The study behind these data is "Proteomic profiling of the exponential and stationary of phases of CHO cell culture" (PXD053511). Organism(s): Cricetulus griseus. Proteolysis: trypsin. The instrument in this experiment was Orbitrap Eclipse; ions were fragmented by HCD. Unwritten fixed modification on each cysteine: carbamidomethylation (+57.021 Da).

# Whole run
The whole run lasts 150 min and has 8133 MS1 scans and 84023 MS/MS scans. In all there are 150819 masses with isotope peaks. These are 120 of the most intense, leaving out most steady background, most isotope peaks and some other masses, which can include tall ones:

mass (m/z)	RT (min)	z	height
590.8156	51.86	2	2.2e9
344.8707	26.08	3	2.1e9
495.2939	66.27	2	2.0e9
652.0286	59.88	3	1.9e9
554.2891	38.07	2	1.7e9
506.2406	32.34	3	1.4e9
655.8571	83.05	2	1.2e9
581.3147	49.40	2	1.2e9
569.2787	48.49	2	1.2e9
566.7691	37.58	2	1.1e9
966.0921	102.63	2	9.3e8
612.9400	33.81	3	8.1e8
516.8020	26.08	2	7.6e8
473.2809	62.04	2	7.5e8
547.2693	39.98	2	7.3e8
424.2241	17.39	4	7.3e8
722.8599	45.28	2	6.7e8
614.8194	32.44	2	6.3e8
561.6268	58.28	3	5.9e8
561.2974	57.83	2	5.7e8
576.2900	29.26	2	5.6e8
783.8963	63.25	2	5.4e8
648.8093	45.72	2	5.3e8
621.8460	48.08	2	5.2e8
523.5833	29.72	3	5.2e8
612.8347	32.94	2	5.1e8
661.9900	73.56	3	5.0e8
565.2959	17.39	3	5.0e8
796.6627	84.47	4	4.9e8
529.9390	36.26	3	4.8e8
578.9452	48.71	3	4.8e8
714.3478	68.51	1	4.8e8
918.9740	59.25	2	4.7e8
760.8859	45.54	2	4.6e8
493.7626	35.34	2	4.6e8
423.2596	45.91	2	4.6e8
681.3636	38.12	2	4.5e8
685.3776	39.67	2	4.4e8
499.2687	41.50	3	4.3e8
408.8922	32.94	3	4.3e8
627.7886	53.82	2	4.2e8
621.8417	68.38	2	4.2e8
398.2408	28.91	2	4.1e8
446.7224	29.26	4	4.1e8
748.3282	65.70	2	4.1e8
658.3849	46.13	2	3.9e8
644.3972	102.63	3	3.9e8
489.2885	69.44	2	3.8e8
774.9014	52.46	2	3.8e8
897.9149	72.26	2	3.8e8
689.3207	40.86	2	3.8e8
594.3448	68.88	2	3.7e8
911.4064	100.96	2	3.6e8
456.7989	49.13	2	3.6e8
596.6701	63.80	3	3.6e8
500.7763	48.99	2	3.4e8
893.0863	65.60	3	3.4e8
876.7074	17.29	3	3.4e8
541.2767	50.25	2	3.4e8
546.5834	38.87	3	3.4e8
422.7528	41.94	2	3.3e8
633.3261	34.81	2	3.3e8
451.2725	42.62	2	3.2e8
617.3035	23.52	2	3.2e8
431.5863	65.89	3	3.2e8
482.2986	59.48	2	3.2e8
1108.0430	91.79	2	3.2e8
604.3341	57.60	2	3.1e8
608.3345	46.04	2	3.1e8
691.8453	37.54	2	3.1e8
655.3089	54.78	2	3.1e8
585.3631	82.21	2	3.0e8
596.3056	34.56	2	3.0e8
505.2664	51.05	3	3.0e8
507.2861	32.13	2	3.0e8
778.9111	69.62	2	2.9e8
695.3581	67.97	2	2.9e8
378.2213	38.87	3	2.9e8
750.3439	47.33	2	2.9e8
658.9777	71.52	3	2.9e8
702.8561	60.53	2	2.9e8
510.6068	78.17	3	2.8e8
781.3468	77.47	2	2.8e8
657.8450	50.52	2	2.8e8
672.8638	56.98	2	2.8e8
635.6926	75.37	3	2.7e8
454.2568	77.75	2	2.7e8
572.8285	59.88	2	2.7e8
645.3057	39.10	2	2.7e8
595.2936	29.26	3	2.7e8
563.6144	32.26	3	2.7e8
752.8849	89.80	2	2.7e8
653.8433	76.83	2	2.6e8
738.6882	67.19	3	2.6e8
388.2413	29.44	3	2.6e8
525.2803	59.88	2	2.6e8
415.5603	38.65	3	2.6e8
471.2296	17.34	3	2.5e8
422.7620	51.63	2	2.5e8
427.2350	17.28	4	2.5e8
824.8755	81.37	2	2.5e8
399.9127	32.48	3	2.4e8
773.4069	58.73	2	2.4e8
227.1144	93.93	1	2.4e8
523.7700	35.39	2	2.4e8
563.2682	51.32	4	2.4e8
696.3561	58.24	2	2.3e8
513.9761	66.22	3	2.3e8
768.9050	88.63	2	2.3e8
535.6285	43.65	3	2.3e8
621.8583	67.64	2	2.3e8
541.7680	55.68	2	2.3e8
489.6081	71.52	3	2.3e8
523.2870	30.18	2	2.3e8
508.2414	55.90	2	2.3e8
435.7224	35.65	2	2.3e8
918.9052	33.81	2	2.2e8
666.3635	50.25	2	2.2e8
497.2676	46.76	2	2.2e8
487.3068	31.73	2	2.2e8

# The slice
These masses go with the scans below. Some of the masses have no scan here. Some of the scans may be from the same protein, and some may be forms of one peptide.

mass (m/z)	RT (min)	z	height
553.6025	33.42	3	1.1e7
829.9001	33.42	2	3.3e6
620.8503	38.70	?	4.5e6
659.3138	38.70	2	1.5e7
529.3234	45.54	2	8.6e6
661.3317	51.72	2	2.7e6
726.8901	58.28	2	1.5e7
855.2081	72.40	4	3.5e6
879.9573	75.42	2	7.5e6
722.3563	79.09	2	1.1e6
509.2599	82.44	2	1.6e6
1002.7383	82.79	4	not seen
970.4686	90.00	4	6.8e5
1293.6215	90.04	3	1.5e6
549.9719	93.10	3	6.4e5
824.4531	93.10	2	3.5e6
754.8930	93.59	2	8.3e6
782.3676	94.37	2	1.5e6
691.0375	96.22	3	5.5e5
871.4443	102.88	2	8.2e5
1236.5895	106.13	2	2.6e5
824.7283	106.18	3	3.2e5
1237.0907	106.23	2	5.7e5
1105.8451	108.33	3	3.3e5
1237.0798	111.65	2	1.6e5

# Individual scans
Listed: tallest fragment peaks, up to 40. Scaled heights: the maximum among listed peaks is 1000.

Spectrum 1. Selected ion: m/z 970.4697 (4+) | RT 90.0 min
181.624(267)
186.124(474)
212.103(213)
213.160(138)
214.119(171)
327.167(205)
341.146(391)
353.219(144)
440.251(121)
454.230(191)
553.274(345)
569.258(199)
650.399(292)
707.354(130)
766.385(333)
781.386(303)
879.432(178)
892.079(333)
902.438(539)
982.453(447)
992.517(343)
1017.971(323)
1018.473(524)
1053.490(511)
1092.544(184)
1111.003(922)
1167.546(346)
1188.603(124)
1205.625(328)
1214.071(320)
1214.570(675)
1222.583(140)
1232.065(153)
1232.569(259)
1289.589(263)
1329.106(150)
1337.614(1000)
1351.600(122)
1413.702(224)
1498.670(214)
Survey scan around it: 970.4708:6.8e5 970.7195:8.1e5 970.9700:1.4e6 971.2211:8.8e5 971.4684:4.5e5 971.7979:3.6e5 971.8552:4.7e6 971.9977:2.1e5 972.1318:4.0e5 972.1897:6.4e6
Annotation: 186.124 a2; 212.103 internal PN; 214.119 b2; 327.167 internal QPT; 341.146 internal PNE; 353.219 internal VPGV; 440.251 internal PTQL; 454.230 internal LPNE; 553.274 internal PGVNGQ; 569.258 internal PNEID; 766.385 b8; 781.386 y7; 892.079 y23+++; 902.438 y15++; 982.453 y16++; 1017.971 y17++; 1018.473 y17++ 13C; 1053.490 y18++; 1092.544 b11; 1111.003 y19++; 1167.546 y20++; 1188.603 b12-NH3; 1205.625 b12; 1222.583 y33+++; 1232.065 y21++; 1232.569 y21++ 13C; 1329.106 y23-NH3++; 1337.614 y23++
Candidates, best first:
1. NVPGVNGQPTQLPNEIDAACPLERPEWDFTTEAGR (confidence 90%)
From: Bromodomain-containing protein 4-like (LOC113832785, A0A9J7EYU5)

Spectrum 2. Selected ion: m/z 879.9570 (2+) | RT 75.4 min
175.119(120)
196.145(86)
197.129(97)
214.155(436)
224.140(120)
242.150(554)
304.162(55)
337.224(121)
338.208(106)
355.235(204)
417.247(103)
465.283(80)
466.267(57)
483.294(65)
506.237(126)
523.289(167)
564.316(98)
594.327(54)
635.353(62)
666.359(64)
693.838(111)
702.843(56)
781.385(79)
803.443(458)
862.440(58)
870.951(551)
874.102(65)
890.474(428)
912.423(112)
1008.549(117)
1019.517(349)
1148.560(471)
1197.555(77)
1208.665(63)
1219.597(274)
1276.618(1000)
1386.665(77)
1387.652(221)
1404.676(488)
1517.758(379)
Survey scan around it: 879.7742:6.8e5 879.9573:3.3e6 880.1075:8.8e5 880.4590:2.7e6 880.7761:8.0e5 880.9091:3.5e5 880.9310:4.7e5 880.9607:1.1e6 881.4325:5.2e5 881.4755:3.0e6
Annotation: 175.119 y1; 214.155 a2; 224.140 b2-H2O; 242.150 b2; 304.162 y2; 337.224 b3-H2O; 338.208 b3-NH3; 355.235 b3; 417.247 y3; 465.283 b4-H2O; 466.267 b4-NH3; 483.294 b4; 523.289 b5-NH3; 564.316 y4; 594.327 b6-NH3; 635.353 y5; 693.838 y13-H2O++; 702.843 y13++; 803.443 y7; 870.951 prec-H2O++; 890.474 y8; 1019.517 y9; 1148.560 y10; 1219.597 y11; 1276.618 y12; 1386.665 y13-H2O; 1387.652 y13-NH3; 1404.676 y13; 1517.758 y14
Candidates, best first:
1. QIIQGAEESPAAFLER (confidence 99%)
From: Bromodomain-containing protein 4-like (LOC113832785, A0A9J7EYU5)

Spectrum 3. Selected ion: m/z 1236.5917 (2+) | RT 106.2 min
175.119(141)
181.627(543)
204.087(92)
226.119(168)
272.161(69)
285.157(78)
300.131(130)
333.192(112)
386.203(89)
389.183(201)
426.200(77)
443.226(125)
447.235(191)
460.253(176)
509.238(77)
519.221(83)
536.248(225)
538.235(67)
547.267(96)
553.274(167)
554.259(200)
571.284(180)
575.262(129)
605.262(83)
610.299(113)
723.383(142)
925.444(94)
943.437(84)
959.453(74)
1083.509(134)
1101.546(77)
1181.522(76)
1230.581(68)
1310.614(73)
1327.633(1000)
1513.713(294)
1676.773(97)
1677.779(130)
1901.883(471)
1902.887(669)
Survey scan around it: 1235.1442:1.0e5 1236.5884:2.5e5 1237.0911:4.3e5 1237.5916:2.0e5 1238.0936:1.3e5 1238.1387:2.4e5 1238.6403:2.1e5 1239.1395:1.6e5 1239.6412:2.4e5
Annotation: 226.119 internal QP; 272.161 b3; 285.157 internal GLN; 300.131 internal NGQ; 333.192 y2; 386.203 b4; 389.183 internal PQY; 426.200 b5-NH3; 443.226 b5; 447.235 y3; 553.274 b6-H2O; 554.259 b6-NH3; 571.284 b6; 575.262 internal PQYW; 605.262 internal PFSASD; 610.299 y4; 723.383 y5; 925.444 y7; 959.453 b9; 1083.509 y9; 1230.581 y10; 1310.614 y11-NH3; 1327.633 y11; 1513.713 y12; 1676.773 y13; 1677.779 y13 13C; 1901.883 y15; 1902.887 y15 13C
Candidates, best first:
1. TGLNGQPQYWPFSASDLYNWK (confidence 99%)
From: Bromodomain-containing protein 4-like (LOC113832785, A0A9J7EYU5)

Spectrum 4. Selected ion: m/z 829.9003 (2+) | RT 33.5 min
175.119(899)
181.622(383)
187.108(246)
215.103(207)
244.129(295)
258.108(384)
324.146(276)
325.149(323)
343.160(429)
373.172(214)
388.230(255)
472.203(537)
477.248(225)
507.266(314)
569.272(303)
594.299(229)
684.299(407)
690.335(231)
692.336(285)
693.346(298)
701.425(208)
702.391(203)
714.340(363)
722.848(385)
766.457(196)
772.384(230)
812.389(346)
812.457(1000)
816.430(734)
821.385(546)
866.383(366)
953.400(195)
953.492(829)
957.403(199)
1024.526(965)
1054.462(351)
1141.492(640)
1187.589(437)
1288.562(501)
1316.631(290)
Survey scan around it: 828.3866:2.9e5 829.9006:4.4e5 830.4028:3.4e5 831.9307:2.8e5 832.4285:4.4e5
Annotation: 175.119 y1; 187.108 a2; 215.103 b2; 258.108 internal QE; 325.149 b3-H2O; 343.160 b3; 388.230 y3; 472.203 b4; 477.248 y8++; 594.299 y10++; 684.299 b12-H2O++; 702.391 y6; 714.340 y12-NH3++; 722.848 y12++; 772.384 y13++; 816.430 y7; 821.385 prec-NH3++; 953.492 y8; 957.403 b8; 1024.526 y9; 1187.589 y10; 1316.631 y11
Candidates, best first:
1. DVQEYAHNQSVNVR (confidence 99%)
From: Bromodomain-containing protein 4-like (LOC113832785, A0A9J7EYU5)

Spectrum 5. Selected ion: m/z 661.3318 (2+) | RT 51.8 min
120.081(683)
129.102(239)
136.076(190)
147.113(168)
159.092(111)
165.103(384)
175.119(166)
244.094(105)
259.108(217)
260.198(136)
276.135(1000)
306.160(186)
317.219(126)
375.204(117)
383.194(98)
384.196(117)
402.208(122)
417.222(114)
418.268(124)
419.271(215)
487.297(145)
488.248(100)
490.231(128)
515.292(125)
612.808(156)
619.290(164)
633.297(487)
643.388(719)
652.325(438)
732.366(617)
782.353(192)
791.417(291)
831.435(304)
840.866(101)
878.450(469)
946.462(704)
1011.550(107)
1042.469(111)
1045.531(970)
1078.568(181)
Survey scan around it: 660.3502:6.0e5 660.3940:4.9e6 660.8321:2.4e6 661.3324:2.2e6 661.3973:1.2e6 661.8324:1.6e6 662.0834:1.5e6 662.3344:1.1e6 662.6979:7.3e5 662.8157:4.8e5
Annotation: 120.081 imm F; 175.119 y1; 244.094 internal EN; 259.108 b2-NH3; 276.135 b2; 375.204 b3; 417.222 y4; 490.231 b4; 633.297 y6; 652.325 prec-NH3++; 732.366 y7; 831.435 y8; 946.462 y9; 1045.531 y10
Candidates, best first:
1. FQVDVVSENAGR via the M+1 peak (confidence 90%)

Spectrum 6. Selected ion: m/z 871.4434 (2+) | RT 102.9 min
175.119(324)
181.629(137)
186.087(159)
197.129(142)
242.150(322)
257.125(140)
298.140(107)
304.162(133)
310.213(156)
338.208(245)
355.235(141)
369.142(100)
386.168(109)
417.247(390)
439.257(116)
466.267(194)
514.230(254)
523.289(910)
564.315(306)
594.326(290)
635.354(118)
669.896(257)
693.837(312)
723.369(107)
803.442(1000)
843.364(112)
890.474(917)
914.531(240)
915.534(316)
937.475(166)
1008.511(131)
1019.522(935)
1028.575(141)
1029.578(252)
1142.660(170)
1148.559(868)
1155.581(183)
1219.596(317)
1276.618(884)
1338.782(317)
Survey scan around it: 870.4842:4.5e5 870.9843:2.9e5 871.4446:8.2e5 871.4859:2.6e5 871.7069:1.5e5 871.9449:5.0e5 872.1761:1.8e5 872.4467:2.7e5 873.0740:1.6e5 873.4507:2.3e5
Compared with scan 2, the neutral mass is about 17.03 Da lighter. The peaks in common include scan 2's y4, y5, y7, y8, y9, y10, y11 and y12. Shifted by that mass: scan 2's b3 to 338.208, b4 to 466.267.
Annotation: 175.119 y1; 186.087 internal QG; 197.129 a2; 242.150 internal IQ; 257.125 internal QGA; 304.162 y2; 310.213 a3; 338.208 b3; 355.235 internal IIQ; 386.168 internal QGAE; 417.247 y3; 466.267 b4; 523.289 b5; 564.315 y4; 594.326 b6; 635.354 y5; 693.837 y13-H2O++; 723.369 b7; 803.442 y7; 890.474 y8; 1019.522 y9; 1148.559 y10; 1219.596 y11; 1276.618 y12
Candidates, best first:
1. (pyro)-QIIQGAEESPAAFLER (confidence 99%)
From: Bromodomain-containing protein 4-like (LOC113832785, A0A9J7EYU5)

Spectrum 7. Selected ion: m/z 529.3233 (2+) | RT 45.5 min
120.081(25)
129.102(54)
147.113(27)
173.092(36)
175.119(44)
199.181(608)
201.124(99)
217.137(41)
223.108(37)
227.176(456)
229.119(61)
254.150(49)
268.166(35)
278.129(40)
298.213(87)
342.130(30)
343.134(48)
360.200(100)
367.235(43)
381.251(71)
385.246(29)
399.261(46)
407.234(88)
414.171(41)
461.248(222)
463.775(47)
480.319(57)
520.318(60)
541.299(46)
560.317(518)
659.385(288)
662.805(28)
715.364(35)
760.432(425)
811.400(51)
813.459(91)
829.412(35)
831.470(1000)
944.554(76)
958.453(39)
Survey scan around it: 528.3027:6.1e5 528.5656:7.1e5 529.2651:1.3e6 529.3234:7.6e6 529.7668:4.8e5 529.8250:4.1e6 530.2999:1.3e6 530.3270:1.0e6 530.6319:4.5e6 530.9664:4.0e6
Annotation: 173.092 internal AT; 175.119 y1; 199.181 a2; 201.124 internal TV; 227.176 b2; 298.213 b3; 360.200 y3; 381.251 b4-H2O; 385.246 internal LATV; 399.261 b4; 407.234 y8-H2O++; 461.248 y4; 463.775 y9-H2O++; 480.319 b5-H2O; 520.318 prec-H2O++; 560.317 y5; 659.385 y6; 760.432 y7; 813.459 y8-H2O; 831.470 y8; 944.554 y9
Candidates, best first:
1. LLATVVTGQR (confidence 99%)
From: Bromodomain-containing protein 4-like (LOC113832785, A0A9J7EYU5)

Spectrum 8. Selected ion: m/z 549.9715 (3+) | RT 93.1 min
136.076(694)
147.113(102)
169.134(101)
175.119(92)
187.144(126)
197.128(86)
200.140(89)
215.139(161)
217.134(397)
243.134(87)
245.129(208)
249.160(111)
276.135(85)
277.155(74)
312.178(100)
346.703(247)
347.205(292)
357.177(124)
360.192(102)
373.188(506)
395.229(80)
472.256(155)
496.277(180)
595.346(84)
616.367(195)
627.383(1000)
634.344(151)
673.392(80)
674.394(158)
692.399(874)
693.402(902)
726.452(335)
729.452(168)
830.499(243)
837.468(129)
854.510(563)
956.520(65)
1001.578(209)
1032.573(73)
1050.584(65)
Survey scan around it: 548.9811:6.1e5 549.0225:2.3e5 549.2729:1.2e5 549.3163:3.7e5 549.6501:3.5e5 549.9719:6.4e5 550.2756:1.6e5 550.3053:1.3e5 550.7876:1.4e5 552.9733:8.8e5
Annotation: 136.076 imm Y; 147.113 y1; 187.144 y3++; 215.139 a2; 243.134 b2; 357.177 b3; 616.367 y5; 729.452 y6; 830.499 y7; 1032.573 y9-H2O; 1050.584 y9
Candidates, best first:
1. LENLQGYTLQDLLK (confidence 99%)
From: Bromodomain-containing protein 4-like (LOC113832785, A0A9J7EYU5)
Probable second peptide in the scan: LYTLVTYVPVTTFK [z=3] - 277.155 b2; 395.229 y3; 496.277 y4; 595.346 y5; 692.399 y6

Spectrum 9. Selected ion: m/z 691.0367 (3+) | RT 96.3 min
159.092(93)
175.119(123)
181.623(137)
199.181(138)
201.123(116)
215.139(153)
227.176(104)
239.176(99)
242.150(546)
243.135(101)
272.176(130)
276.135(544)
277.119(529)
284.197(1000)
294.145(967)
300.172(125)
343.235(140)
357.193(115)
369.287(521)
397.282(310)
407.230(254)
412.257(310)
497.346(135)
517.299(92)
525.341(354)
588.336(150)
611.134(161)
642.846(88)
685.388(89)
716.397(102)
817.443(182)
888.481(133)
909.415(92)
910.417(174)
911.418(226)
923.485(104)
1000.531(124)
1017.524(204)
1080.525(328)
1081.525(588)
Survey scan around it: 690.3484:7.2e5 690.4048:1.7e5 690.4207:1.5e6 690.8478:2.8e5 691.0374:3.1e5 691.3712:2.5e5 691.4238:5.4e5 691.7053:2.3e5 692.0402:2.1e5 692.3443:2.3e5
Annotation: 215.139 a2; 243.135 b2; 517.299 y4; 588.336 y5; 716.397 y6; 817.443 y7; 888.481 y8; 923.485 b9-H2O; 1017.524 y9
Candidates, best first:
1. LEGQLEALSLEATQALQEK (confidence 90%)
From: Golgin subfamily A member 3 isoform X1 (Golga3, A0A9J7GW86)

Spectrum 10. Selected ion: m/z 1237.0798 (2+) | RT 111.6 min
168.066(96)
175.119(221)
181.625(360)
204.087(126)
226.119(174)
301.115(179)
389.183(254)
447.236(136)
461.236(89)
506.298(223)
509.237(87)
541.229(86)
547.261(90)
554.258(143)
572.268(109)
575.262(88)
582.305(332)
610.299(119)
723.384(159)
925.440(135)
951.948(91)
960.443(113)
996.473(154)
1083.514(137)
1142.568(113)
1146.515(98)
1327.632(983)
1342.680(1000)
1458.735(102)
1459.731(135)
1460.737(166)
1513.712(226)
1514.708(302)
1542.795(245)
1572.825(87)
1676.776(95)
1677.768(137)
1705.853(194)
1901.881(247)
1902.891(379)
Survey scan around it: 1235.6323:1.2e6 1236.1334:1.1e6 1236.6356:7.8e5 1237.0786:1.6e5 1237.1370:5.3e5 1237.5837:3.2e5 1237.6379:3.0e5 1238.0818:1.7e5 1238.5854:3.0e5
Relative to scan 3, this peptide measures about 0.98 Da heavier. Shared peaks include scan 3's y4, y5, y7, y9, y11, y12, y13 and y15. Moved by the same mass: scan 3's b6 to 572.268, b9 to 960.443.
Annotation: 301.115 internal N(deam)GQ; 389.183 internal PQY; 447.236 y3; 554.258 b6-H2O; 572.268 b6; 575.262 internal PQYW; 610.299 y4; 723.384 y5; 925.440 y7; 960.443 b9; 996.473 y8; 1083.514 y9; 1146.515 b10; 1327.632 y11; 1513.712 y12; 1514.708 y12 13C; 1676.776 y13; 1677.768 y13 13C; 1901.881 y15; 1902.891 y15 13C
Candidates, best first:
1. TGLN(deam)GQPQYWPFSASDLYNWK (confidence 95%)
From: Bromodomain-containing protein 4-like (LOC113832785, A0A9J7EYU5)

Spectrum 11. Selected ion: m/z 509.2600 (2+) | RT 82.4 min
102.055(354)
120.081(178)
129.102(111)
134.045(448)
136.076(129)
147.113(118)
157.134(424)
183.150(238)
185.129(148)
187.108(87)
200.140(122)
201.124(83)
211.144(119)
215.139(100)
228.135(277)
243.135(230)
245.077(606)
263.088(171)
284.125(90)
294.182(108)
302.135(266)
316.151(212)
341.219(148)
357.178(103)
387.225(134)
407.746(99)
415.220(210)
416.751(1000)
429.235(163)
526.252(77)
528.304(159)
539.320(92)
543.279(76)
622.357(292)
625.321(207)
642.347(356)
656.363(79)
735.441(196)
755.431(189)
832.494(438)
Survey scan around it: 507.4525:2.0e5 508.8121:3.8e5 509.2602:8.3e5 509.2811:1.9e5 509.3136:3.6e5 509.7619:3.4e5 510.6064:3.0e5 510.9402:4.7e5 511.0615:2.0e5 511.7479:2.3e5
Annotation: 102.055 imm E; 134.045 y1; 187.108 b2; 245.077 y2-H2O; 263.088 y2; 284.125 b3-H2O; 302.135 b3; 316.151 internal SDL; 341.219 internal LLN; 357.178 internal NLE; 387.225 a4; 415.220 b4; 429.235 internal SDLL; 528.304 b5; 625.321 b6-NH3; 642.347 b6; 755.431 b7
Candidates, best first:
1. VSDLLNLED (confidence 99%)
From: Bromodomain-containing protein 4-like (LOC113832785, A0A9J7EYU5)

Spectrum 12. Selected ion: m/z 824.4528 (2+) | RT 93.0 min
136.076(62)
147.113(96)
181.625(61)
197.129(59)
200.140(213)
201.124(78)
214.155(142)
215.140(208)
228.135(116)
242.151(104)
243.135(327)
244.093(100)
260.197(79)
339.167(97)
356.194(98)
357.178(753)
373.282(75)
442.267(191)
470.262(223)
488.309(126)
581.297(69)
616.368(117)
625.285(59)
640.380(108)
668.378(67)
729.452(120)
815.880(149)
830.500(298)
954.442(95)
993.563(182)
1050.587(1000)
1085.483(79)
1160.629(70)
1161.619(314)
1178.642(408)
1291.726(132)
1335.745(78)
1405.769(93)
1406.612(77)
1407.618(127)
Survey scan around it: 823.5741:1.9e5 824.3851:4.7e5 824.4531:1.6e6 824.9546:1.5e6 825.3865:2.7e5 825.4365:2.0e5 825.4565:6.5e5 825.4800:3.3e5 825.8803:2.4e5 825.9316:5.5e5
Same neutral mass as scan 8, in a different charge state and at about the same time. The peaks in common include that scan's b2, b3, y1, y5, y6, y7 and y9.
Annotation: 136.076 imm Y; 147.113 y1; 200.140 internal NL-CO; 214.155 internal LQ-CO; 215.140 a2; 228.135 internal NL; 242.151 internal LQ; 243.135 b2; 244.093 internal EN; 260.197 y2; 339.167 b3-H2O; 356.194 internal NLQ; 357.178 b3; 373.282 y3; 442.267 a4; 470.262 b4; 488.309 y4; 581.297 b5-NH3; 616.368 y5; 729.452 y6; 830.500 y7; 993.563 y8; 1050.587 y9; 1160.629 y10-H2O; 1161.619 y10-NH3; 1178.642 y10; 1291.726 y11; 1405.769 y12
Candidates, best first:
1. LENLQGYTLQDLLK (confidence 99%)
From: Bromodomain-containing protein 4-like (LOC113832785, A0A9J7EYU5)

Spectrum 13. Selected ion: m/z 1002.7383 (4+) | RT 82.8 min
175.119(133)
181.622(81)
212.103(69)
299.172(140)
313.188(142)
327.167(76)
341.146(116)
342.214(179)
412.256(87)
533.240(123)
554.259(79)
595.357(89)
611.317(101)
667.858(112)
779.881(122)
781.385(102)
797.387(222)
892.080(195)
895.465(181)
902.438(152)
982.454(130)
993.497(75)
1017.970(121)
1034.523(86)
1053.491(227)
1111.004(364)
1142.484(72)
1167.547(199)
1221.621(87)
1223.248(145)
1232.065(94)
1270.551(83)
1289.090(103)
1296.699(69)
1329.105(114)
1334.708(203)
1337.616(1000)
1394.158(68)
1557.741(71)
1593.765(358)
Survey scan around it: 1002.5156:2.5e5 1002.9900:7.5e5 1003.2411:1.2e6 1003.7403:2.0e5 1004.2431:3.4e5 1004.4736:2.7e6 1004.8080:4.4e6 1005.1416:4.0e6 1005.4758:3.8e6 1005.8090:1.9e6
Compared with scan 1, the neutral mass is about 129.07 Da heavier. The peaks in common include that scan's y16++, y17++, y18++, y19++, y20++, y21++, y23++ and y23+++. Shifted by that mass: that scan's b8 to 895.465 (b9 here), b11 to 1221.621 (b12 here), b12 to 1334.708 (b13 here).
Annotation: 175.119 y1; 212.103 internal PN; 327.167 internal QPT; 341.146 internal PNE; 342.214 b3; 533.240 y9-NH3++; 554.259 internal PGVN(deam)GQ; 595.357 b6; 611.317 b12++; 667.858 b13++; 781.385 y7; 892.080 y23+++; 895.465 b9; 902.438 y15++; 982.454 y16++; 1017.970 y17++; 1053.491 y18++; 1111.004 y19++; 1167.547 y20++; 1221.621 b12; 1232.065 y21++; 1289.090 y22++; 1329.105 y23-NH3++; 1334.708 b13; 1337.616 y23++; 1394.158 y24++
Candidates, best first:
1. KNVPGVN(deam)GQPTQLPNEIDAACPLERPEWDFTTEAGR (confidence 85%)
2. something unlisted (confidence 15%)
From: Bromodomain-containing protein 4-like (LOC113832785, A0A9J7EYU5)

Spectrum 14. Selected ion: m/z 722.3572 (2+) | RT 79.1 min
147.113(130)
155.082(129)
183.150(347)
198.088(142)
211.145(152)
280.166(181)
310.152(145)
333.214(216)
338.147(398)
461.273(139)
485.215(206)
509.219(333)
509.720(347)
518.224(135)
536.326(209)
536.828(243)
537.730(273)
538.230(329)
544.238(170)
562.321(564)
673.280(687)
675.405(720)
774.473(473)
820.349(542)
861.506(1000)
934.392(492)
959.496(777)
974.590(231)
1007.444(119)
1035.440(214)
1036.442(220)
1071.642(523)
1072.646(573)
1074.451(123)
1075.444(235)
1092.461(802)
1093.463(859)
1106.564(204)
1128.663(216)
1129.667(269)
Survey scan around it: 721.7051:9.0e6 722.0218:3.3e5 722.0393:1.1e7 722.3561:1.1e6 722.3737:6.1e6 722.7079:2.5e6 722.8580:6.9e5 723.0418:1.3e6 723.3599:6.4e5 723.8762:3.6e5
Annotation: 310.152 a3; 338.147 b3; 485.215 b4; 959.496 y9; 1106.564 y10
Candidates, best first:
1. (ac)-TGHFPSLFGEGPR (confidence 60%)
2. something unlisted (confidence 40%)
From: Bromodomain-containing protein 4-like (LOC113832785, A0A9J7EYU5), if the peptide is right
Probable second peptide in the scan: REEEEFNTGPLSVLTQSVK [z=3] - 147.113 y1; 333.214 y3; 461.273 y4; 544.238 b4; 562.321 y5; 673.280 b5; 675.405 y6; 774.473 y7; 820.349 b6; 861.506 y8; 934.392 b7; 974.590 y9; 1035.440 b8; 1071.642 y10; 1092.461 b9; 1128.663 y11

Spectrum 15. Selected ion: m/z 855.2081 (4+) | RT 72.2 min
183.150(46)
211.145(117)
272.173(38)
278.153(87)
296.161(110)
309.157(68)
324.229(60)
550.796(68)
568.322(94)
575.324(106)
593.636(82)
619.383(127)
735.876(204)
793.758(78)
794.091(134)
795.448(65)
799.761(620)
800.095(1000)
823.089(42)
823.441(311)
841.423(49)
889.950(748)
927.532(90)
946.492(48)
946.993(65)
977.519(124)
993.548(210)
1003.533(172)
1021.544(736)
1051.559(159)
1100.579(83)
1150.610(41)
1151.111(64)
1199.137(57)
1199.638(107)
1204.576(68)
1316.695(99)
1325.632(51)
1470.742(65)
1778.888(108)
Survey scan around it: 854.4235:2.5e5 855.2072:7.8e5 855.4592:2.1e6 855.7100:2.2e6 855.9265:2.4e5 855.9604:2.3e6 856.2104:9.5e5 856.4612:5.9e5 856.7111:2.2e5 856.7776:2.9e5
Annotation: 183.150 internal PI-CO; 211.145 internal PI; 278.153 y2; 296.161 internal PTP; 309.157 internal PPN; 324.229 internal PLI; 550.796 b11-H2O++; 568.322 b5; 575.324 y5; 593.636 y16+++; 619.383 internal PPTPLI; 735.876 y13++; 795.448 a8; 799.761 y22+++; 800.095 y22+++ 13C; 823.441 b8; 841.423 y15++; 889.950 y16++; 946.492 y17++; 946.993 y17++ 13C; 993.548 a10; 1003.533 b10-H2O; 1021.544 b10; 1051.559 y19++; 1100.579 b11-H2O; 1150.610 y21++; 1151.111 y21++ 13C; 1199.137 y22++; 1199.638 y22++ 13C; 1316.695 b13; 1470.742 y13; 1778.888 y16
Candidates, best first:
1. SNRPIPSAPTPPTPLIPPNPPSHSNLYPTVMK (confidence 90%)
From: a variant or close relative of Bromodomain-containing protein 4-like (LOC113832785, A0A9J7EYU5)

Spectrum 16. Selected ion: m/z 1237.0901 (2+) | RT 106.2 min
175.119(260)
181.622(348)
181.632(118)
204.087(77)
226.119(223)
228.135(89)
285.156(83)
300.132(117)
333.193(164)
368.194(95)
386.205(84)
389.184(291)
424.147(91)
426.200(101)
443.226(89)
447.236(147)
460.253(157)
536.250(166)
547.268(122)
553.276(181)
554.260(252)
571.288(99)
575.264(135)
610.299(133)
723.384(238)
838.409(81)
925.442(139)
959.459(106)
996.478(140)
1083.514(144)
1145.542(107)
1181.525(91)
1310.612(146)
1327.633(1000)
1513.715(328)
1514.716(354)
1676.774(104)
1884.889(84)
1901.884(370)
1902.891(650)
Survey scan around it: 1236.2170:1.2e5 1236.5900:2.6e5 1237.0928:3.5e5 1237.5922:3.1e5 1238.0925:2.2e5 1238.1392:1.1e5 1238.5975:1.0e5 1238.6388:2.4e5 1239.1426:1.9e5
Annotation: 226.119 internal QP; 228.135 internal LN; 285.156 internal GLN; 300.132 internal NGQ; 333.193 y2; 368.194 b4-H2O; 386.205 b4; 389.184 internal PQY; 426.200 b5-NH3; 443.226 b5; 447.236 y3; 553.276 b6-H2O; 554.260 b6-NH3; 571.288 b6; 575.264 internal PQYW; 610.299 y4; 723.384 y5; 838.409 y6; 925.442 y7; 959.459 b9; 996.478 y8; 1083.514 y9; 1145.542 b10; 1310.612 y11-NH3; 1327.633 y11; 1513.715 y12; 1514.716 y12 13C; 1676.774 y13; 1901.884 y15; 1902.891 y15 13C
Candidates, best first:
1. TGLNGQPQYWPFSASDLYNWK via the M+1 peak (confidence 99%)
From: Bromodomain-containing protein 4-like (LOC113832785, A0A9J7EYU5)

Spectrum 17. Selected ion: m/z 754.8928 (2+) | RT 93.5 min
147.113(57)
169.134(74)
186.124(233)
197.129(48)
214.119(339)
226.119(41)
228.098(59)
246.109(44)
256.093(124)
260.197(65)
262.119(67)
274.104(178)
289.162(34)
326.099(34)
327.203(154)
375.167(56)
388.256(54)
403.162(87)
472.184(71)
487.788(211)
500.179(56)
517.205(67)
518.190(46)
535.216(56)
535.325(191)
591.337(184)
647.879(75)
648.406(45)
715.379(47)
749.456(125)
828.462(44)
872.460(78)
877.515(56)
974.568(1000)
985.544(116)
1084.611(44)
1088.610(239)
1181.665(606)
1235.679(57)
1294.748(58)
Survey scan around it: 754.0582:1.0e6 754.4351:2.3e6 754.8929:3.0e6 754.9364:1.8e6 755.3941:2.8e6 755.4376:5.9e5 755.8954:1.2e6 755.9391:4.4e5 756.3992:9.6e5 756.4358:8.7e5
Annotation: 147.113 y1; 226.119 internal PQ; 246.109 a3; 256.093 b3-H2O; 260.197 y2; 262.119 internal FN; 274.104 b3; 388.256 y3; 403.162 b4-H2O; 487.788 y8++; 517.205 b5-H2O; 518.190 b5-NH3; 535.216 b5; 535.325 y4; 648.406 y5; 715.379 internal PQTIFQ; 749.456 y6; 877.515 y7; 974.568 y8; 1088.610 y9; 1235.679 y10
Candidates, best first:
1. DGTFNPQTIFQIK (confidence 99%)
From: Bromodomain-containing protein 4-like (LOC113832785, A0A9J7EYU5)
Probable second peptide in the scan: NVLPVLNNLLENR [z=2] - 214.119 b2; 289.162 y2; 327.203 b3; 872.460 y7; 985.544 y8; 1084.611 y9; 1181.665 y10; 1294.748 y11

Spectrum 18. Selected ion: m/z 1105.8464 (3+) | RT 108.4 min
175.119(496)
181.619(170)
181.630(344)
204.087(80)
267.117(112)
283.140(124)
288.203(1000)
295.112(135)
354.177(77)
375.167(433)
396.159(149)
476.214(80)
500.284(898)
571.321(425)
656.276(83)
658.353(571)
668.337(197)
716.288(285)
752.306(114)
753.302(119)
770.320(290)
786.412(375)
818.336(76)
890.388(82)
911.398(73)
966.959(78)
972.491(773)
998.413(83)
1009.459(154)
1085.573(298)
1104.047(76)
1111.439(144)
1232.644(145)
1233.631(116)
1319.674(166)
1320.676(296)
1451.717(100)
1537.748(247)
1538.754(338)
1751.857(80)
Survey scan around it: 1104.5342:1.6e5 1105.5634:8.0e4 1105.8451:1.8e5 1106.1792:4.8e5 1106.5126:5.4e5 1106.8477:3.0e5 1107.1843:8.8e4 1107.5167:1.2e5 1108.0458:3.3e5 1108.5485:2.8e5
Annotation: 175.119 y1; 267.117 a2; 283.140 internal PGQ; 288.203 y2; 295.112 b2; 354.177 internal PGQA; 375.167 internal PYN; 396.159 b3; 476.214 internal TPYN; 500.284 y4; 571.321 y5; 656.276 b5; 658.353 y6; 716.288 internal PYNPED; 752.306 b6-H2O; 770.320 b6; 786.412 y7; 972.491 y8; 1085.573 y9; 1111.439 b9; 1232.644 y10; 1319.674 y11; 1537.748 y13; 1538.754 y13 13C
Candidates, best first:
1. MYTPYNPEDPGQATNVSMSFIWQSAPDIR (confidence 99%)
From: Bromodomain-containing protein 4-like (LOC113832785, A0A9J7EYU5)

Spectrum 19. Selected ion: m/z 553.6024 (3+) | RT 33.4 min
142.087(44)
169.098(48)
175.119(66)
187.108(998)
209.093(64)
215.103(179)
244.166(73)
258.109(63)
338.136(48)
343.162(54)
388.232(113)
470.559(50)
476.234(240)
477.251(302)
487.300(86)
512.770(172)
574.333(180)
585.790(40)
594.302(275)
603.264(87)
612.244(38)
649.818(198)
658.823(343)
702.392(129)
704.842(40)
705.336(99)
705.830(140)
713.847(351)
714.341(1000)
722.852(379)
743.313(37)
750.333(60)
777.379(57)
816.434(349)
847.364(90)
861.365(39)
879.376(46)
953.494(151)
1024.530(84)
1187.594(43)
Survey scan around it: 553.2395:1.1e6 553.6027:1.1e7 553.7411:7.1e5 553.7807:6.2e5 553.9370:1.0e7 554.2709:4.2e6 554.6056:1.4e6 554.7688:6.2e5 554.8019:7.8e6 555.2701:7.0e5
Same neutral mass as scan 4, at another charge and at about the same time. The peaks in common include scan 4's y6, y7, y8, y8++, y9, y10, y10++ and y12++.
Annotation: 175.119 y1; 187.108 a2; 215.103 b2; 258.109 internal QE; 343.162 b3; 388.232 y3; 477.251 y8++; 487.300 y4; 512.770 y9++; 574.333 y5; 585.790 y10-NH3++; 594.302 y10++; 649.818 y11-H2O++; 658.823 y11++; 702.392 y6; 713.847 y12-H2O++; 714.341 y12-NH3++; 722.852 y12++; 816.434 y7; 953.494 y8; 1024.530 y9; 1187.594 y10
Candidates, best first:
1. DVQEYAHNQSVNVR (confidence 99%)
From: Bromodomain-containing protein 4-like (LOC113832785, A0A9J7EYU5)

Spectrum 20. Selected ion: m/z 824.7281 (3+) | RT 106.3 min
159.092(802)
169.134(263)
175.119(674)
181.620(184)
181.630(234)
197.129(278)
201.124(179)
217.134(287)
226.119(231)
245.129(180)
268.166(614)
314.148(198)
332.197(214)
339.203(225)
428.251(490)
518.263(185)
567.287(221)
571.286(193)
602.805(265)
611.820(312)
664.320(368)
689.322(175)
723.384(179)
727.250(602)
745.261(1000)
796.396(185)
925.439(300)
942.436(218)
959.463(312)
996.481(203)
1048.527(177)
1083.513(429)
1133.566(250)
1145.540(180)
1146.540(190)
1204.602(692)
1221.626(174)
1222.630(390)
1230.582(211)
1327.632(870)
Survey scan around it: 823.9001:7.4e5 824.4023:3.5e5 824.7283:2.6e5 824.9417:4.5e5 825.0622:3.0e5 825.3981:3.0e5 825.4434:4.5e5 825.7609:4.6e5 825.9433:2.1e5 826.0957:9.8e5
The same neutral mass as scan 3, in a different charge state and at about the same time. Recurring here: scan 3's b6, b9, y5, y7, y9, y10 and y11.
Annotation: 159.092 imm W; 571.286 b6; 664.320 y11++; 723.384 y5; 796.396 b8; 925.439 y7; 942.436 b9-NH3; 959.463 b9; 996.481 y8; 1083.513 y9; 1145.540 b10; 1146.540 b10 13C; 1230.582 y10; 1327.632 y11
Candidates, best first:
1. TGLNGQPQYWPFSASDLYNWK (confidence 90%)
From: Bromodomain-containing protein 4-like (LOC113832785, A0A9J7EYU5)

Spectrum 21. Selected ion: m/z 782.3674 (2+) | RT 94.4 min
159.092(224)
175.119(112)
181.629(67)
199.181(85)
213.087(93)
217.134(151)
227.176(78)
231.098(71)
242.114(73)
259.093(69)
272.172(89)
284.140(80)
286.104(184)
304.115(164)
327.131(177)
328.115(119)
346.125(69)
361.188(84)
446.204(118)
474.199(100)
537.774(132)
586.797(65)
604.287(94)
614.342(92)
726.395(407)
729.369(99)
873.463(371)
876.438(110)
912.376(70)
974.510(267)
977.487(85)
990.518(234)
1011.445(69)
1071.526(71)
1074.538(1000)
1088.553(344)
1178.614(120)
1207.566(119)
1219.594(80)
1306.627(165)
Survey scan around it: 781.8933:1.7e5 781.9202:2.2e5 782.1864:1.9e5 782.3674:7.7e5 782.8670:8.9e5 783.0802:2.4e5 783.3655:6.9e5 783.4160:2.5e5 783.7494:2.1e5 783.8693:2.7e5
Annotation: 159.092 imm W; 175.119 y1; 272.172 y2; 286.104 b3-H2O; 304.115 b3; 537.774 y9++; 614.342 y5; 729.369 y6; 876.438 y7; 977.487 y8; 1074.538 y9
Candidates, best first:
1. SSEWPTFDVGWPR (confidence 99%)
From: Bromodomain-containing protein 4-like (LOC113832785, A0A9J7EYU5)

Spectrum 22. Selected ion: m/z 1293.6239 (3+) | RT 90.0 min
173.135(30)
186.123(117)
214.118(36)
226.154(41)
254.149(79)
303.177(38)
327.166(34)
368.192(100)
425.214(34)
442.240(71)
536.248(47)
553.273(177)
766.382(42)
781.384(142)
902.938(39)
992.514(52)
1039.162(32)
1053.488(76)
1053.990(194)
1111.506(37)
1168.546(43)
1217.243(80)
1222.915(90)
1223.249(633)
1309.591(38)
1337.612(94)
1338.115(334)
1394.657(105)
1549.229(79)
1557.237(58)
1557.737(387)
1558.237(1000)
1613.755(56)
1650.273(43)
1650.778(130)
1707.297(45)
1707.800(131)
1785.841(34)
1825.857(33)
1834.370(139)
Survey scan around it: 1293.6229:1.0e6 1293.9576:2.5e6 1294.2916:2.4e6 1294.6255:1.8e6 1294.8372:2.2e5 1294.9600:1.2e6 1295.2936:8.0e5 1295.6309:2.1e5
Same neutral mass as scan 1, at another charge and at about the same time. Shared peaks include that scan's b2, b8, y7, y18++ and y23++.
Annotation: 186.123 a2; 214.118 b2; 303.177 y3; 368.192 b4; 766.382 b8; 781.384 y7; 1053.488 y18++; 1337.612 y23++; 1557.237 y27++; 1785.841 y15-H2O
Candidates, best first:
1. NVPGVNGQPTQLPNEIDAACPLERPEWDFTTEAGR (confidence 60%)
2. something unlisted (confidence 40%)
From: Bromodomain-containing protein 4-like (LOC113832785, A0A9J7EYU5), if the peptide is right

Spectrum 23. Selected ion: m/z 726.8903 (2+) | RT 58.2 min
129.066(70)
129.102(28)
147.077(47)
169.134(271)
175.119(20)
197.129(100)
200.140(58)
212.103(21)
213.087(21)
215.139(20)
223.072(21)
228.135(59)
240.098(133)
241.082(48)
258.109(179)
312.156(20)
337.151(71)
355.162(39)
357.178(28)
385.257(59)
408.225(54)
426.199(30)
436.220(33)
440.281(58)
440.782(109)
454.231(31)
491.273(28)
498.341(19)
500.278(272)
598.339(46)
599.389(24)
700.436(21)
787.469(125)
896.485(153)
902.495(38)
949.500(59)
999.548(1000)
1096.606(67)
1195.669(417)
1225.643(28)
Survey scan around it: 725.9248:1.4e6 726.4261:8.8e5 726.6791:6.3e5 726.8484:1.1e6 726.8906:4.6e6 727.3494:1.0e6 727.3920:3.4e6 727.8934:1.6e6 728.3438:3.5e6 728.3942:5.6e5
Annotation: 169.134 internal PV-CO; 175.119 y1; 197.129 internal PV; 213.087 internal PD; 215.139 internal TL; 240.098 b2-H2O; 241.082 b2-NH3; 258.109 b2; 312.156 internal VPD; 337.151 b3-H2O; 355.162 b3; 385.257 y3; 436.220 b4-H2O; 454.231 b4; 491.273 y9-H2O++; 498.341 y4; 500.278 y9++; 598.339 y11++; 599.389 y5; 700.436 y6; 787.469 y7; 902.495 y8; 999.548 y9; 1195.669 y11
Candidates, best first:
1. EQPVPDSTTLPLR (confidence 99%)
From: Bromodomain-containing protein 4-like (LOC113832785, A0A9J7EYU5)

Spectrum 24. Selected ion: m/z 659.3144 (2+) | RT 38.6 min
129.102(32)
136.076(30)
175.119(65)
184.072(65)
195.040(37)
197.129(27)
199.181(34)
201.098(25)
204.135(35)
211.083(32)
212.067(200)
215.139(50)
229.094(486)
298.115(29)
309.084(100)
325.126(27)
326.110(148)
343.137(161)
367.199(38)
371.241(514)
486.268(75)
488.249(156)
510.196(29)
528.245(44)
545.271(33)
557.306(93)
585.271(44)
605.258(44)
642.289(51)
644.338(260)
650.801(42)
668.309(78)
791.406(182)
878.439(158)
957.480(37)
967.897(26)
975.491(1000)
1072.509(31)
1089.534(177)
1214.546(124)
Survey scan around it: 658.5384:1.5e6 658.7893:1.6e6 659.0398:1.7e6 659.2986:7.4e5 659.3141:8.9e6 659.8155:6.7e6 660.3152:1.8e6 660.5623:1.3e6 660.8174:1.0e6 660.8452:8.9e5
Annotation: 175.119 y1; 197.129 internal PV; 201.098 a2; 211.083 b2-H2O; 212.067 b2-NH3; 229.094 b2; 325.126 b3-H2O; 326.110 b3-NH3; 343.137 b3; 371.241 y3; 486.268 y4; 488.249 y9++; 510.196 b5-NH3; 545.271 y10++; 557.306 y5; 605.258 internal PSFSAD; 644.338 y6; 650.801 prec-NH3++; 791.406 y7; 878.439 y8; 957.480 y9-H2O; 975.491 y9; 1072.509 y10-NH3; 1089.534 y10
Candidates, best first:
1. NNNPSFSADPVR (confidence 99%)
From: Bromodomain-containing protein 4-like (LOC113832785, A0A9J7EYU5)

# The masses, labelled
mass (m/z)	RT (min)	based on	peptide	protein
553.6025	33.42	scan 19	DVQEYAHNQSVNVR	Bromodomain-containing protein 4-like (A0A9J7EYU5)
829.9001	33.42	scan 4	DVQEYAHNQSVNVR	Bromodomain-containing protein 4-like (A0A9J7EYU5)
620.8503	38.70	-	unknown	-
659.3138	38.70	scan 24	NNNPSFSADPVR	Bromodomain-containing protein 4-like (A0A9J7EYU5)
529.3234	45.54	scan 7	LLATVVTGQR	Bromodomain-containing protein 4-like (A0A9J7EYU5)
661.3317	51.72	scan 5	FQVDVVSENAGR via the M+1 peak	-
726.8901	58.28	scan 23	EQPVPDSTTLPLR	Bromodomain-containing protein 4-like (A0A9J7EYU5)
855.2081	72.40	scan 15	SNRPIPSAPTPPTPLIPPNPPSHSNLYPTVMK	a variant or close relative of Bromodomain-containing protein 4-like (A0A9J7EYU5)
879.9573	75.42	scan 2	QIIQGAEESPAAFLER	Bromodomain-containing protein 4-like (A0A9J7EYU5)
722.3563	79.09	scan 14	(ac)-TGHFPSLFGEGPR (uncertain)	Bromodomain-containing protein 4-like (A0A9J7EYU5), if the peptide is right
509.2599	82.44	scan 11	VSDLLNLED	Bromodomain-containing protein 4-like (A0A9J7EYU5)
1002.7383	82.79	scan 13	KNVPGVN(deam)GQPTQLPNEIDAACPLERPEWDFTTEAGR	Bromodomain-containing protein 4-like (A0A9J7EYU5)
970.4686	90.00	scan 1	NVPGVNGQPTQLPNEIDAACPLERPEWDFTTEAGR	Bromodomain-containing protein 4-like (A0A9J7EYU5)
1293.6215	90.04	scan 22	NVPGVNGQPTQLPNEIDAACPLERPEWDFTTEAGR (uncertain)	Bromodomain-containing protein 4-like (A0A9J7EYU5), if the peptide is right
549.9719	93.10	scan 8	LENLQGYTLQDLLK	Bromodomain-containing protein 4-like (A0A9J7EYU5)
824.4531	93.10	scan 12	LENLQGYTLQDLLK	Bromodomain-containing protein 4-like (A0A9J7EYU5)
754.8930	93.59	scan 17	DGTFNPQTIFQIK	Bromodomain-containing protein 4-like (A0A9J7EYU5)
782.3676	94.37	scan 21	SSEWPTFDVGWPR	Bromodomain-containing protein 4-like (A0A9J7EYU5)
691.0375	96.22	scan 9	LEGQLEALSLEATQALQEK	Golga3
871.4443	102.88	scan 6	(pyro)-QIIQGAEESPAAFLER	Bromodomain-containing protein 4-like (A0A9J7EYU5)
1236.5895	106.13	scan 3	TGLNGQPQYWPFSASDLYNWK	Bromodomain-containing protein 4-like (A0A9J7EYU5)
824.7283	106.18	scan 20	TGLNGQPQYWPFSASDLYNWK	Bromodomain-containing protein 4-like (A0A9J7EYU5)
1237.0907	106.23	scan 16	TGLNGQPQYWPFSASDLYNWK via the M+1 peak	Bromodomain-containing protein 4-like (A0A9J7EYU5)
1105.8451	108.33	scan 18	MYTPYNPEDPGQATNVSMSFIWQSAPDIR	Bromodomain-containing protein 4-like (A0A9J7EYU5)
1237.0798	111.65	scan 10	TGLN(deam)GQPQYWPFSASDLYNWK	Bromodomain-containing protein 4-like (A0A9J7EYU5)

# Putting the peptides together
- Scans 1, 2, 3, 4, 6, 7, 8, 10, 11, 12, 13, 15, 16, 17, 18, 19, 20, 21, 23 and 24: 14 peptides of Bromodomain-containing protein 4-like (LOC113832785, A0A9J7EYU5) or of its close relatives. Scans 14 and 22 may belong here too.